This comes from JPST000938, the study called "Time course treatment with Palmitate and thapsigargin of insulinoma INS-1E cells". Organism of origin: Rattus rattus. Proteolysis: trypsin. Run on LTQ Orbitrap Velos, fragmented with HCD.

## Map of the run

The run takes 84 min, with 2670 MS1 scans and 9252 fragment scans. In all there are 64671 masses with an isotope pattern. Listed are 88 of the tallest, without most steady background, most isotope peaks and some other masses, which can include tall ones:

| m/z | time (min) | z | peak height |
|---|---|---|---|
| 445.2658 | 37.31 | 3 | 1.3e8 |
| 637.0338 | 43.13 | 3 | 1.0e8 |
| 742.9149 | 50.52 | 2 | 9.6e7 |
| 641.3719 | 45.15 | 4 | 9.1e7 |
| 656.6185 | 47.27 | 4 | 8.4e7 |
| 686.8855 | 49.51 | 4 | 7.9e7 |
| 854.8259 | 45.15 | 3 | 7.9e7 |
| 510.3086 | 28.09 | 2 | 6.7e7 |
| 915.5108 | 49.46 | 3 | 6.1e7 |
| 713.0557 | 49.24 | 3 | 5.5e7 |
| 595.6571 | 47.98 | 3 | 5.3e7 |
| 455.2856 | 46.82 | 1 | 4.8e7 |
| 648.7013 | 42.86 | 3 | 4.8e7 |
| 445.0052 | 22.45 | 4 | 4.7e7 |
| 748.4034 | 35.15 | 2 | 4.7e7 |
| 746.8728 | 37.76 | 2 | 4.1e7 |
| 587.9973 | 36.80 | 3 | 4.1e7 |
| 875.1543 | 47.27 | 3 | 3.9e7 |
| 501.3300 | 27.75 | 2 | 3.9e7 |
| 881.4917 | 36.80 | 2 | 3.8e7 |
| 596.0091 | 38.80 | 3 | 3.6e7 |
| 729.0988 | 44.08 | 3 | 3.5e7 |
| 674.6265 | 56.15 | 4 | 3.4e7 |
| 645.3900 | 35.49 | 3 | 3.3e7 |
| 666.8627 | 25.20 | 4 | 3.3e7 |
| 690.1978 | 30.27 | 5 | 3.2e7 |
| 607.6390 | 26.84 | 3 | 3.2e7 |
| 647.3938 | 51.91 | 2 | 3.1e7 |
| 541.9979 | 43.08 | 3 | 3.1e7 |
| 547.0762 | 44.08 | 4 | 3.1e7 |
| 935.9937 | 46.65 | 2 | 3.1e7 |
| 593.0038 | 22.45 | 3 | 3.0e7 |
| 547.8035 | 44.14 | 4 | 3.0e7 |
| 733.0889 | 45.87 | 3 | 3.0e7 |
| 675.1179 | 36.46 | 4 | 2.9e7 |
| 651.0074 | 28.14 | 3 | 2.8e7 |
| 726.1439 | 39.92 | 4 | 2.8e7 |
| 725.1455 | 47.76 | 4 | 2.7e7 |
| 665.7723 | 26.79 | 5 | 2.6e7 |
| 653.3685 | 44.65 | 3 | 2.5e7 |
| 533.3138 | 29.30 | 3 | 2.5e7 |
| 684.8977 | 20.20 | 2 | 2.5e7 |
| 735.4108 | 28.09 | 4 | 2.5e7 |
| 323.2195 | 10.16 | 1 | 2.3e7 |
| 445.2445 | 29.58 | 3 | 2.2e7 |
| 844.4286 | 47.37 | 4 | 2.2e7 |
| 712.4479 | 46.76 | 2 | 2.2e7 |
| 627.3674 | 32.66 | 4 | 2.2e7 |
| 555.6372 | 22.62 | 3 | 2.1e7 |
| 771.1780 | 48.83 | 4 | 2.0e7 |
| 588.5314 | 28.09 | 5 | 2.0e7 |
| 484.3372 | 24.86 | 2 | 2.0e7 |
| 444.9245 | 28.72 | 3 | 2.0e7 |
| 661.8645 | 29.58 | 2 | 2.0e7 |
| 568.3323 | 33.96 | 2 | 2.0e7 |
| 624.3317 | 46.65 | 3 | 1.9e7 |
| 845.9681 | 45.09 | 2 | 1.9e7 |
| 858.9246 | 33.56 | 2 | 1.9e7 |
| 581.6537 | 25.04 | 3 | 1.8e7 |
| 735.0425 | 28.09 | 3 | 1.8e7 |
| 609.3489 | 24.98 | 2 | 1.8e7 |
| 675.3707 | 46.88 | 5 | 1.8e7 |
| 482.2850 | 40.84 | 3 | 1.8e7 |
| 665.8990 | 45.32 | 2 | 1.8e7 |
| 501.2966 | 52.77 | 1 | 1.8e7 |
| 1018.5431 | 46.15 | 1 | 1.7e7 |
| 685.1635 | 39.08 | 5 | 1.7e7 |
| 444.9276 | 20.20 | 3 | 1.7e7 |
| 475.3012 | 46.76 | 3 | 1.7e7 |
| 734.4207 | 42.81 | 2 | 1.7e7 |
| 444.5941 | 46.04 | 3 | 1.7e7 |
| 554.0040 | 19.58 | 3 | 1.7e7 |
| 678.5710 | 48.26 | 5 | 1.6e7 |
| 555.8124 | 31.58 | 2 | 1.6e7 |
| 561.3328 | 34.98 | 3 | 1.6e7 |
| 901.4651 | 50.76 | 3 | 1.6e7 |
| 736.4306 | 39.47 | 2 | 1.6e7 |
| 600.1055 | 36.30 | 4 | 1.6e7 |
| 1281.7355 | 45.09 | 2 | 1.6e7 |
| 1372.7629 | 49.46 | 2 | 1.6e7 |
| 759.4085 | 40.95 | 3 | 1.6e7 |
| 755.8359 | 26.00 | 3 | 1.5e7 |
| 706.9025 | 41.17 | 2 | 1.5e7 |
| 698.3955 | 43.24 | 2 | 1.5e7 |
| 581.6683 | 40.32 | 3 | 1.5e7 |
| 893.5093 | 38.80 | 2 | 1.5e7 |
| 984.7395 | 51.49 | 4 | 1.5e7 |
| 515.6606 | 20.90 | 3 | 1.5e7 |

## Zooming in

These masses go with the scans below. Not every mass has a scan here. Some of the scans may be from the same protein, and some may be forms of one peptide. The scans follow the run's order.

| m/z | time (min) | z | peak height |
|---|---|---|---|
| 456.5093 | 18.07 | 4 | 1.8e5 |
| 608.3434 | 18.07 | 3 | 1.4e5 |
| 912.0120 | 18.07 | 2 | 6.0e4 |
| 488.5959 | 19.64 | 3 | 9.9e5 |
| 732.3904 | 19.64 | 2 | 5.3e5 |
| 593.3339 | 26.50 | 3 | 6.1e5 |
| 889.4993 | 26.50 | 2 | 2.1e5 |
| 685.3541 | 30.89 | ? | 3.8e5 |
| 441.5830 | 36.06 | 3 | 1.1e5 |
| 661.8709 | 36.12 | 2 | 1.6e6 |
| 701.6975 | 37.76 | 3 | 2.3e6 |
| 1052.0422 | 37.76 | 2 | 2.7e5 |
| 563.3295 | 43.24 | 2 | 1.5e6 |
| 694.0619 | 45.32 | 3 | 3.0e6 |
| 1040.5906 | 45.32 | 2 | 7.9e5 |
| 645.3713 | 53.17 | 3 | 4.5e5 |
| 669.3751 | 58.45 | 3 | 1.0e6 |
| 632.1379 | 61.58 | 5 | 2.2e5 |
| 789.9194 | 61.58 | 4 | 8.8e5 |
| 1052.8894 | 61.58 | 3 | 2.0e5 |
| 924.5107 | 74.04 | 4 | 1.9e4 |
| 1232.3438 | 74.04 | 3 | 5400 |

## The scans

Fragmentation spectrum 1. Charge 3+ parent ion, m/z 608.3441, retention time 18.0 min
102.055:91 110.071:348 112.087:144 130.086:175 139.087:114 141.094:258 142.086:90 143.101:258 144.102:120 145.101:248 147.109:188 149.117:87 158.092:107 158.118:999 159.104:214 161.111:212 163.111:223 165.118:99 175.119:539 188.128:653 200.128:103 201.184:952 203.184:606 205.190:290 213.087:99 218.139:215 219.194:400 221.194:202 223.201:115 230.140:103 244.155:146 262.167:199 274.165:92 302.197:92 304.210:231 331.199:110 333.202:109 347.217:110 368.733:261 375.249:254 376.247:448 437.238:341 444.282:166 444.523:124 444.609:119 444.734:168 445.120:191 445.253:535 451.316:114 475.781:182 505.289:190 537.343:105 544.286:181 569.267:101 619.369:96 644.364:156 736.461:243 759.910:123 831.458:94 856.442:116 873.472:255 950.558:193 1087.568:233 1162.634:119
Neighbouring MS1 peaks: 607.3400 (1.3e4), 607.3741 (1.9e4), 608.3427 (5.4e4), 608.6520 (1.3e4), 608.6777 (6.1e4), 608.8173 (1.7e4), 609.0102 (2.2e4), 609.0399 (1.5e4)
Peak identities: imm(E) = 102.055 | imm(R-NH3) = 112.087 | y1-NH3 = 158.092 | y1 = 175.119 | y2²⁺ = 304.210 | b3²⁺ = 331.199 | y3²⁺ = 368.733 | b1 = 376.247 | b5²⁺ = 437.238 | y5²⁺ = 475.781 | b2 = 505.289 | b7²⁺ = 544.286 | b3-NH3 = 644.364 | y3 = 736.461 | b5-NH3 = 856.442 | b5 = 873.472 | y5 = 950.558 | b7 = 1087.568 | y7 = 1162.634
Leading candidate: [+304.2054]-AERPDVDEK[+304.2054]R, almost certain, 99%
From: Cytoplasmic dynein 1 heavy chain 1 (Dync1h1, P38650, Rattus norvegicus)

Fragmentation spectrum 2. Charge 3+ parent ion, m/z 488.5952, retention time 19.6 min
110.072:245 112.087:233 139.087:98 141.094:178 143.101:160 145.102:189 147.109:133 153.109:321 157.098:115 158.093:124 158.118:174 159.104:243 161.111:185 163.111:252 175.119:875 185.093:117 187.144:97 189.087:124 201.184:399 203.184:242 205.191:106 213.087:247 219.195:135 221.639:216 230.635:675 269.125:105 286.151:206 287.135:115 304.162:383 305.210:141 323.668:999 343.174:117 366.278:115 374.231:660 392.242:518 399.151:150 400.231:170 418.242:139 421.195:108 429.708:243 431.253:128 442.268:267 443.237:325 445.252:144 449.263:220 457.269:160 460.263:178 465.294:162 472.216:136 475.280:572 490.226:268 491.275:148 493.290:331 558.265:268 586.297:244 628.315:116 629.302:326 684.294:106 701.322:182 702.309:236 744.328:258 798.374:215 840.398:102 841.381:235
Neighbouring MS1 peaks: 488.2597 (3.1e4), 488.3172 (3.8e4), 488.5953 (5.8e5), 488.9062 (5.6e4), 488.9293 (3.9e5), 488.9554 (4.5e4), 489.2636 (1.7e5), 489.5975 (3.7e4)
Peak identities: imm(R-NH3) = 112.087 | y1-NH3 = 158.093 | y1 = 175.119 | internal-PD-CO = 185.093 | internal-PD = 213.087 | y3²⁺ = 230.635 | y2-H2O = 286.151 | y2-NH3 = 287.135 | y2 = 304.162 | whole tag = 305.210 | y5²⁺ = 323.668 | internal-ADR = 343.174 | b1 = 392.242 | internal-PDAD = 399.151 | y7-NH3²⁺ = 421.195 | y7²⁺ = 429.708 | y3-NH3 = 443.237 | y3 = 460.263 | a2 = 465.294 | internal-ADRE = 472.216 | b2-H2O = 475.280 | b2 = 493.290 | y4-NH3 = 558.265 | y5-H2O = 628.315 | y5-NH3 = 629.302 | internal-PDADRE = 684.294 | y6-NH3 = 744.328 | y7-H2O = 840.398 | y7-NH3 = 841.381
Leading candidate: [+304.2054]-STLPDADRER, almost certain, 99%
From: Alpha-actinin-4 (Actn4, Q9QXQ0, Rattus norvegicus)

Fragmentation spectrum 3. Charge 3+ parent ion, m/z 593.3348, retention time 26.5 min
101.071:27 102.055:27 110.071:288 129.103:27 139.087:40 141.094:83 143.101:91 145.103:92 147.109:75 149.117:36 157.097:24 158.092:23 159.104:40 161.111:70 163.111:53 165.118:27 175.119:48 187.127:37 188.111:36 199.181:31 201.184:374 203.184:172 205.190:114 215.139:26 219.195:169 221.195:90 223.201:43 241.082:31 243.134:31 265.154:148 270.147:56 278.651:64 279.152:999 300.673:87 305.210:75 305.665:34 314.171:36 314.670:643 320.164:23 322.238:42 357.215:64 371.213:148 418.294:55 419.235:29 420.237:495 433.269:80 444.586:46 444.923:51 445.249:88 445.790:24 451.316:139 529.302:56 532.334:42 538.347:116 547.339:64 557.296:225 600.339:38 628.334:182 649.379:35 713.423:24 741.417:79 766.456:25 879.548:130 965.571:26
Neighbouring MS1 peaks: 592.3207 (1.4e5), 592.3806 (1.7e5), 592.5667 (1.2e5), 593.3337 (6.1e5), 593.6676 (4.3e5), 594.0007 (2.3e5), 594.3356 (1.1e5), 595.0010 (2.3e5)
Peak identities: imm(Q) = 101.071 | imm(E) = 102.055 | imm(H) = 110.071 | internal-LE-CO = 215.139 | internal-LE = 243.134 | b2-H2O²⁺ = 270.147 | b2²⁺ = 279.152 | whole tag = 305.210 | b3-H2O²⁺ = 305.665 | b3²⁺ = 314.670 | b4²⁺ = 371.213 | b1 = 420.237 | y1 = 451.316 | a2 = 529.302 | y2 = 538.347 | b2 = 557.296 | a3 = 600.339 | b3 = 628.334 | y3-NH3 = 649.379 | a4 = 713.423 | b4 = 741.417
Leading candidate: [+304.2054]-DHALLEEQSK[+304.2054], almost certain, 99%
From: Alpha-actinin-4 (Actn4, Q9QXQ0, Rattus norvegicus)

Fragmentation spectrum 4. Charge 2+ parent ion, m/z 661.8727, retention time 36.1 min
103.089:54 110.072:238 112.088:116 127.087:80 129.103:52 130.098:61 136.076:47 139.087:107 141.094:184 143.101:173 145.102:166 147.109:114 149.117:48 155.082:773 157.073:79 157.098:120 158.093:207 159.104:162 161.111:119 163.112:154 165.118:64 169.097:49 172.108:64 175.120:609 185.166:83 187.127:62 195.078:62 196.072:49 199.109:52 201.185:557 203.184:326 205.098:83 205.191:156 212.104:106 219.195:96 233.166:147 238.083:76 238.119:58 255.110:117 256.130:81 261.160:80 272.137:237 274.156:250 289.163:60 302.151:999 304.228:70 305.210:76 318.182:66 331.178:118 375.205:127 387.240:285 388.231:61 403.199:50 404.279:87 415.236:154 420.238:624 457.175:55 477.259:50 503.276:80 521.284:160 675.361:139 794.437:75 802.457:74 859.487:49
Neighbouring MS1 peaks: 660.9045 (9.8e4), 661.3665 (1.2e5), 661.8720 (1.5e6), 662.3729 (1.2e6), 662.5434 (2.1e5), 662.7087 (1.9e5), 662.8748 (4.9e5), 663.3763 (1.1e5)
Peak identities: imm(R-NH3) = 112.088 | y1-NH3 = 158.093 | y1 = 175.120 | internal-TPG-H2O = 238.119 | internal-TPG = 256.130 | y2-NH3 = 272.137 | y2 = 289.163 | internal-PGF = 302.151 | whole tag = 305.210 | internal-GFI = 318.182 | y3 = 388.231 | internal-TPGF = 403.199 | internal-PGFI = 415.236 | b1 = 420.238 | b2-H2O = 503.276 | b2 = 521.284 | b4 = 675.361 | y7 = 802.457
Leading candidate: [+304.2054]-DTPGFIVNR, almost certain, 99%
From: Hydroxyacyl-coenzyme A dehydrogenase, mitochondrial (Hadh, Q9WVK7, Rattus norvegicus)

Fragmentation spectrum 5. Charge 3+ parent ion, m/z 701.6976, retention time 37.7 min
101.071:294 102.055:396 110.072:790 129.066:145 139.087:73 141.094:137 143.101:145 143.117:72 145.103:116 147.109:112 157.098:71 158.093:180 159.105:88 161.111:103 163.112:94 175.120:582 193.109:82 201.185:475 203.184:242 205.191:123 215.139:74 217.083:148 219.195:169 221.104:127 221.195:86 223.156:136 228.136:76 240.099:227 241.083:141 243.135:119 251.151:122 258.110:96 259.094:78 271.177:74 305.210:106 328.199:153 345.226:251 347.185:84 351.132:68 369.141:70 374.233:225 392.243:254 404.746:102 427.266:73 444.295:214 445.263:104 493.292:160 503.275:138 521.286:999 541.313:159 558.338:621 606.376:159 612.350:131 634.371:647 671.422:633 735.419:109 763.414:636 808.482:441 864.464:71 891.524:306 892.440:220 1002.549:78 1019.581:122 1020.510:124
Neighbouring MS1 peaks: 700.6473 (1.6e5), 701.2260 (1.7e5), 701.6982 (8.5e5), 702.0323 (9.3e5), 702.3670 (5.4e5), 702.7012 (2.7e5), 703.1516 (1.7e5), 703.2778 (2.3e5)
Peak identities: imm(Q) = 101.071 | imm(E) = 102.055 | imm(H) = 110.072 | internal-VG = 157.098 | y1-NH3 = 158.093 | y1 = 175.120 | internal-EL-CO = 215.139 | internal-HL-CO = 223.156 | internal-LN = 228.136 | internal-EQ-H2O = 240.099 | internal-EE-H2O = 241.083 | internal-EL = 243.135 | internal-HL = 251.151 | internal-EQ = 258.110 | internal-EE = 259.094 | y2-NH3 = 271.177 | whole tag = 305.210 | y3-NH3 = 328.199 | y3 = 345.226 | b1 = 392.243 | y7²⁺ = 404.746 | y4-NH3 = 427.266 | y4 = 444.295 | a2 = 493.292 | b2-H2O = 503.275 | b2 = 521.286 | y5-NH3 = 541.313 | y5 = 558.338 | a3 = 606.376 | b3 = 634.371 | y6 = 671.422 | a4 = 735.419 | b4 = 763.414 | y7 = 808.482 | a5 = 864.464 | y8-CH4SO = 891.524 | b5 = 892.440 | y9-CH4SO = 1019.581 | b6 = 1020.510
Leading candidate: [+304.2054]-SELEEQQM[+15.9949]HLNVGLR, almost certain, 99%
From: Cytoplasmic dynein 1 heavy chain 1 (Dync1h1, P38650, Rattus norvegicus)

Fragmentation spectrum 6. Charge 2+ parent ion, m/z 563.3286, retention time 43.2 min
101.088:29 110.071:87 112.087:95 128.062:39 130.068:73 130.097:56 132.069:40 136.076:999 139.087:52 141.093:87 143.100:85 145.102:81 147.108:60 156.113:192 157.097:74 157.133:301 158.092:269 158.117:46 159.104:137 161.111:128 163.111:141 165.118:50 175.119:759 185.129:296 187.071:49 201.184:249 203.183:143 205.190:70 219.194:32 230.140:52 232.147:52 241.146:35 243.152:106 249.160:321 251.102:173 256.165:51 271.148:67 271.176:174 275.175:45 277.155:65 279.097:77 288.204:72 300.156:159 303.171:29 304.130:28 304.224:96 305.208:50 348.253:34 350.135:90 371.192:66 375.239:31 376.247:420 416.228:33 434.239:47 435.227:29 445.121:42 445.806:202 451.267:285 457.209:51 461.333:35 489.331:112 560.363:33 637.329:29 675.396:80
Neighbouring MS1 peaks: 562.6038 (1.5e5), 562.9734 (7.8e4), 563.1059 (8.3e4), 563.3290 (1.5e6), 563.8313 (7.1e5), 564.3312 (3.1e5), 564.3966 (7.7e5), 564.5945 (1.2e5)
Peak identities: imm(R-NH3) = 112.087 | imm(Y) = 136.076 | internal-LA-CO = 157.133 | y1-NH3 = 158.092 | y1 = 175.119 | internal-LA = 185.129 | internal-AD = 187.071 | internal-YI-CO = 249.160 | internal-DY-CO = 251.102 | y2-NH3 = 271.176 | internal-YI = 277.155 | internal-DY = 279.097 | y2 = 288.204 | internal-LAD = 300.156 | whole tag = 305.208 | a1 = 348.253 | internal-ADY = 350.135 | b1 = 376.247 | y3-NH3 = 434.239 | y3 = 451.267 | a2 = 461.333 | b2 = 489.331 | b3 = 560.363 | y5 = 637.329 | b4 = 675.396
Leading candidate: [+304.2054]-ALADYIR, highly likely, 95%; [+304.2054]-AIADYLR, less likely, 5%
These differ only by I and L, which have the same mass.
From: Endoplasmic reticulum resident protein 44 (Erp44, A6KJF6, Rattus norvegicus)

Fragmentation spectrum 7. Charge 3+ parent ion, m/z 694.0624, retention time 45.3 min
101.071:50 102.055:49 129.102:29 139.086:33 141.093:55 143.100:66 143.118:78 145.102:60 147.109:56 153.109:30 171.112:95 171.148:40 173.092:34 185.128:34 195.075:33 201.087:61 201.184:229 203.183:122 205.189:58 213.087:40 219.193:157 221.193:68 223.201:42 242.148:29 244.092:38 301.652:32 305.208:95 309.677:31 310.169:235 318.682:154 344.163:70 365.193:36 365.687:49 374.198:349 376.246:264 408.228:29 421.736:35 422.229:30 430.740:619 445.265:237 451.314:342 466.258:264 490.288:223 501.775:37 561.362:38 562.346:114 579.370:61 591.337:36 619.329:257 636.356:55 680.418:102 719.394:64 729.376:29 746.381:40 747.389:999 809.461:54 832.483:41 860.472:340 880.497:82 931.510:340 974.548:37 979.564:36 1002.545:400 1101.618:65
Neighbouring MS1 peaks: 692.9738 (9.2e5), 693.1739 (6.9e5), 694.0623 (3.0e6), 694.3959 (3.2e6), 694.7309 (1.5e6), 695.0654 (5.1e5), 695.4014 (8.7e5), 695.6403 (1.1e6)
Peak identities: imm(Q) = 101.071 | imm(E) = 102.055 | internal-AV-CO = 143.118 | internal-AV = 171.112 | internal-AE-CO = 173.092 | internal-LA = 185.128 | internal-AE = 201.087 | internal-QL = 242.148 | internal-NE = 244.092 | whole tag = 305.208 | b1 = 376.246 | y1 = 451.314 | b2 = 490.288 | y2-H2O = 561.362 | y2-NH3 = 562.346 | y2 = 579.370 | a3 = 591.337 | b3 = 619.329 | y3 = 680.418 | a4 = 719.394 | b4-H2O = 729.376 | b4 = 747.389 | y4 = 809.461 | a5 = 832.483 | b5 = 860.472 | y5 = 880.497 | b6 = 931.510 | a7 = 974.548 | y6 = 979.564 | b7 = 1002.545 | b8 = 1101.618
Leading candidate: [+304.2054]-ANEQLAAVVAETQK[+304.2054], almost certain, 99%
From: Arginase-1 (Arg1, P07824, Rattus norvegicus)

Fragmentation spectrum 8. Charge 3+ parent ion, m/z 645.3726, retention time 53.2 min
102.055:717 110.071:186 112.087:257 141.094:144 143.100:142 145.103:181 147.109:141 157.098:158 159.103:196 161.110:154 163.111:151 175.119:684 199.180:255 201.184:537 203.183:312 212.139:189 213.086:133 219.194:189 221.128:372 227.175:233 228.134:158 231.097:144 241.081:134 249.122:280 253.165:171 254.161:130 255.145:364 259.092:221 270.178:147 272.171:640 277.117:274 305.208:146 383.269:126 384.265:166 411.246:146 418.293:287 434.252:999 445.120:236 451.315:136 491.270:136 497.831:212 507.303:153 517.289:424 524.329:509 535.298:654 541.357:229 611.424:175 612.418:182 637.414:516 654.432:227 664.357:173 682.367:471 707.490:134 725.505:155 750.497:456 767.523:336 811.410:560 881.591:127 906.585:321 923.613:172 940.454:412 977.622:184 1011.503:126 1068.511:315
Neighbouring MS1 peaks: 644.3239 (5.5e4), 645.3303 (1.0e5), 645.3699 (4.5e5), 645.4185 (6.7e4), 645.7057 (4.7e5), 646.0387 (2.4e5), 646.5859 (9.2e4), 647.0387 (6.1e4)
Peak identities: imm(E) = 102.055 | imm(R-NH3) = 112.087 | internal-GV = 157.098 | y1 = 175.119 | internal-LL-CO = 199.180 | internal-TF-CO = 221.128 | internal-LL = 227.175 | internal-AGV = 228.134 | internal-EE-CO = 231.097 | internal-EE-H2O = 241.081 | internal-TF = 249.122 | y2-H2O = 254.161 | y2-NH3 = 255.145 | internal-EE = 259.092 | internal-GVL = 270.178 | y2 = 272.171 | internal-FE = 277.117 | whole tag = 305.208 | internal-LLR = 383.269 | y6²⁺ = 384.265 | y3-NH3 = 411.246 | b1 = 434.252 | y9²⁺ = 497.831 | a2 = 507.303 | b2-H2O = 517.289 | y4-NH3 = 524.329 | b2 = 535.298 | y4 = 541.357 | y5-NH3 = 637.414 | y5 = 654.432 | b3-H2O = 664.357 | b3 = 682.367 | y6-NH3 = 750.497 | y6 = 767.523 | b4 = 811.410 | y8-NH3 = 906.585 | y8 = 923.613 | b5 = 940.454 | y9-NH3 = 977.622 | b6 = 1011.503 | b7 = 1068.511
Leading candidate: [+304.2054]-ETFEEAGVLLLRPR, almost certain, 99%
From: Acyl-coenzyme A diphosphatase NUDT19 (Nudt19, Q6AYD9, Rattus norvegicus)

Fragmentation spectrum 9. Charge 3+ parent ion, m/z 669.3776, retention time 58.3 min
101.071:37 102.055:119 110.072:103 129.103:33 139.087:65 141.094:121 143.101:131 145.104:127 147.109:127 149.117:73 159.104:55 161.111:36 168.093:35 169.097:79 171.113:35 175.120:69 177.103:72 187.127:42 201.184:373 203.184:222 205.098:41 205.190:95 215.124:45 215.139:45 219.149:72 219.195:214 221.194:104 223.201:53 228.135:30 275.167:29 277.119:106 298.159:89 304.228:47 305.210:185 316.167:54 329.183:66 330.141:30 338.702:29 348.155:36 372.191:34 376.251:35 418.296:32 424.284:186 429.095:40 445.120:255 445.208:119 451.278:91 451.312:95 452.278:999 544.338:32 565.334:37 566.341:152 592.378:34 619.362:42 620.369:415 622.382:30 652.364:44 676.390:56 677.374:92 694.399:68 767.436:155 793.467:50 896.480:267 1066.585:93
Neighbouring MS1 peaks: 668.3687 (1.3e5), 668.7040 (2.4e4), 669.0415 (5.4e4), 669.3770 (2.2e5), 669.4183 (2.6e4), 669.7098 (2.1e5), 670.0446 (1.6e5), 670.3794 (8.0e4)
Peak identities: imm(Q) = 101.071 | imm(E) = 102.055 | whole tag = 305.210 | internal-PAF = 316.167 | internal-AFE-H2O = 330.141 | y3-H2O²⁺ = 338.702 | internal-AFE = 348.155 | a1 = 424.284 | internal-PAFE = 445.208 | b1 = 452.278 | y2 = 566.341 | a3 = 592.378 | b3 = 620.369 | y3-H2O = 676.390 | y3-NH3 = 677.374 | y3 = 694.399 | b4 = 767.436 | y4 = 793.467 | b5 = 896.480 | b7 = 1066.585
Leading candidate: [+304.2054]-FPAFELGFVQK[+304.2054]D, almost certain, 99%
From: LanC like glutathione S-transferase 2 (Lancl2, A0ABK0LJ32, Rattus norvegicus)

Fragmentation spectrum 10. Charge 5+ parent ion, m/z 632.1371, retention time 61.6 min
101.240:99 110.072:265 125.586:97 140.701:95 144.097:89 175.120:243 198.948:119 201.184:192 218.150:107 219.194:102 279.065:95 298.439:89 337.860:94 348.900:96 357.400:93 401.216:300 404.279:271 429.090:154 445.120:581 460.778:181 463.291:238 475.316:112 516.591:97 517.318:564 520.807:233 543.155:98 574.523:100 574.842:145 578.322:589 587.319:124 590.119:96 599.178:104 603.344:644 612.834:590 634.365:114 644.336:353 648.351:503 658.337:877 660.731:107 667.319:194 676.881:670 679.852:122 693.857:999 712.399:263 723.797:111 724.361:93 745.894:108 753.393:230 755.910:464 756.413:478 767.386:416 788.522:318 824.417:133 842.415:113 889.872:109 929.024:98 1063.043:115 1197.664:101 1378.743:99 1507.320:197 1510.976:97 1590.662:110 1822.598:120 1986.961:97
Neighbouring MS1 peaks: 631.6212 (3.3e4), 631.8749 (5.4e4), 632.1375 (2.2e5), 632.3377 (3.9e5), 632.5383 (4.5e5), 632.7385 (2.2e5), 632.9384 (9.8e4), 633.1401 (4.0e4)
Peak identities: imm(H) = 110.072 | y1 = 175.120 | y3 = 401.216 | b1 = 404.279 | y5²⁺ = 460.778 | b6²⁺ = 463.291 | b2 = 475.316 | y6²⁺ = 517.318 | b7²⁺ = 520.807 | y7²⁺ = 574.842 | b8²⁺ = 578.322 | y8²⁺ = 603.344 | b9²⁺ = 658.337 | y9²⁺ = 676.881 | b10²⁺ = 693.857 | y10²⁺ = 712.399 | y11²⁺ = 755.910 | y11²⁺ isotope = 756.413 | b11²⁺ = 767.386 | b5 = 788.522 | b20²⁺ = 1378.743
Leading candidate: [+304.2054]-VASILHDDC[+57.0215]AFLSAFGDLSK[+304.2054]PER, almost certain, 99%
From: Endoplasmic reticulum resident protein 44 (Erp44, A6KJF6, Rattus norvegicus)

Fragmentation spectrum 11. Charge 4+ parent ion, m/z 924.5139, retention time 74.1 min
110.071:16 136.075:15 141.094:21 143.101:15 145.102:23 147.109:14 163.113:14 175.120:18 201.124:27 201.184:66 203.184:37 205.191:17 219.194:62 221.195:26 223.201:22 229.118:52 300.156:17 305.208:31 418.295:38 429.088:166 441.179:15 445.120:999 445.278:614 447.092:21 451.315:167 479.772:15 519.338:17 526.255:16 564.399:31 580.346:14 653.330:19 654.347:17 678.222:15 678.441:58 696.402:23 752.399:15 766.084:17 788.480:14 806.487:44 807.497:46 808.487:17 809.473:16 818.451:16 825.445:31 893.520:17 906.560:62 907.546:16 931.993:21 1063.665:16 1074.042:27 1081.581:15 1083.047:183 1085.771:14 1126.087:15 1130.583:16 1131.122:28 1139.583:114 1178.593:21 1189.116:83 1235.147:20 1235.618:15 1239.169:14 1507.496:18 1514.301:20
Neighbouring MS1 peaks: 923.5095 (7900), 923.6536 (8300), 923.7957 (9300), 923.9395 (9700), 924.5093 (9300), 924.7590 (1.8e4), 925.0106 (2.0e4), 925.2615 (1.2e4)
Peak identities: imm(H) = 110.071 | internal-LS = 201.124 | internal-DL = 229.118 | internal-VEA = 300.156 | whole tag = 305.208 | y1 = 451.315 | b2 = 519.338 | y2 = 564.399 | y3 = 678.441 | b5-H2O = 788.480 | b5 = 806.487 | b6 = 893.520 | b19-H2O²⁺ = 1074.042 | b19²⁺ = 1083.047 | b20-H2O²⁺ = 1130.583 | b20²⁺ = 1139.583 | b21²⁺ = 1189.116
Leading candidate: [+304.2054]-TLSSLSTSTDAASVVHSTDLVVEAIVENLK[+304.2054], highly likely, 90%
From: Hydroxyacyl-coenzyme A dehydrogenase, mitochondrial (Hadh, Q9WVK7, Rattus norvegicus)

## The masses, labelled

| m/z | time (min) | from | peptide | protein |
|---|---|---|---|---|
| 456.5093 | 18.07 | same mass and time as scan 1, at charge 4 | [+304.2054]-AERPDVDEK[+304.2054]R | Dync1h1 |
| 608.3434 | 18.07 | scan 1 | [+304.2054]-AERPDVDEK[+304.2054]R | Dync1h1 |
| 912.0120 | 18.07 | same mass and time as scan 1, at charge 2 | [+304.2054]-AERPDVDEK[+304.2054]R | Dync1h1 |
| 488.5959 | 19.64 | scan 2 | [+304.2054]-STLPDADRER | Actn4 |
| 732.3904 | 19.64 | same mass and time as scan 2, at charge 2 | [+304.2054]-STLPDADRER | Actn4 |
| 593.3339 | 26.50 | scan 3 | [+304.2054]-DHALLEEQSK[+304.2054] | Actn4 |
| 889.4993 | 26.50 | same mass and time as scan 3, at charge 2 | [+304.2054]-DHALLEEQSK[+304.2054] | Actn4 |
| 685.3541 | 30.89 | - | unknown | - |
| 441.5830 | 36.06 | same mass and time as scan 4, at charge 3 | [+304.2054]-DTPGFIVNR | Hadh |
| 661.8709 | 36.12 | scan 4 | [+304.2054]-DTPGFIVNR | Hadh |
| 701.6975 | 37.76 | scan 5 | [+304.2054]-SELEEQQM[+15.9949]HLNVGLR | Dync1h1 |
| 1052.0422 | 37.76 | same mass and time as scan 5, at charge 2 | [+304.2054]-SELEEQQM[+15.9949]HLNVGLR | Dync1h1 |
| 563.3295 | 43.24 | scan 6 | [+304.2054]-ALADYIR | Erp44 |
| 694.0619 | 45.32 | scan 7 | [+304.2054]-ANEQLAAVVAETQK[+304.2054] | Arg1 |
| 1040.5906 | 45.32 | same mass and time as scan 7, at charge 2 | [+304.2054]-ANEQLAAVVAETQK[+304.2054] | Arg1 |
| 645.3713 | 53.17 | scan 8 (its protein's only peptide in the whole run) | [+304.2054]-ETFEEAGVLLLRPR | Nudt19 (rests on one peptide) |
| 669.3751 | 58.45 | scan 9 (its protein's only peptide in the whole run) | [+304.2054]-FPAFELGFVQK[+304.2054]D | Lancl2 (rests on one peptide) |
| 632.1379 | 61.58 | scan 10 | [+304.2054]-VASILHDDC[+57.0215]AFLSAFGDLSK[+304.2054]PER | Erp44 |
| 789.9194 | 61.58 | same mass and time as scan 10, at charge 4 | [+304.2054]-VASILHDDC[+57.0215]AFLSAFGDLSK[+304.2054]PER | Erp44 |
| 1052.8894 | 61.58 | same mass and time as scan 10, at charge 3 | [+304.2054]-VASILHDDC[+57.0215]AFLSAFGDLSK[+304.2054]PER | Erp44 |
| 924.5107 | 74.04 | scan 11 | [+304.2054]-TLSSLSTSTDAASVVHSTDLVVEAIVENLK[+304.2054] | Hadh |
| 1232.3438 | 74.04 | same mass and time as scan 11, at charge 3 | [+304.2054]-TLSSLSTSTDAASVVHSTDLVVEAIVENLK[+304.2054] | Hadh |

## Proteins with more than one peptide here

- Scans 1 and 5: 2 peptides of Cytoplasmic dynein 1 heavy chain 1 (Dync1h1, P38650, Rattus norvegicus). These scans cover residues 3190-3204 and 3717-3726 of its 4644 residues.
- Scans 2 and 3: 2 peptides of Alpha-actinin-4 (Actn4, Q9QXQ0, Rattus norvegicus). These scans cover residues 575-584 and 634-643 of its 911 residues.
- Scans 4 and 11: 2 peptides of Hydroxyacyl-coenzyme A dehydrogenase, mitochondrial (Hadh, Q9WVK7, Rattus norvegicus). These scans cover residues 96-125 and 213-221 of its 314 residues.
- Scans 6 and 10: 2 peptides of Endoplasmic reticulum resident protein 44 (Erp44, A6KJF6, Rattus norvegicus). These scans cover residues 131-137 and 181-203 of its 406 residues.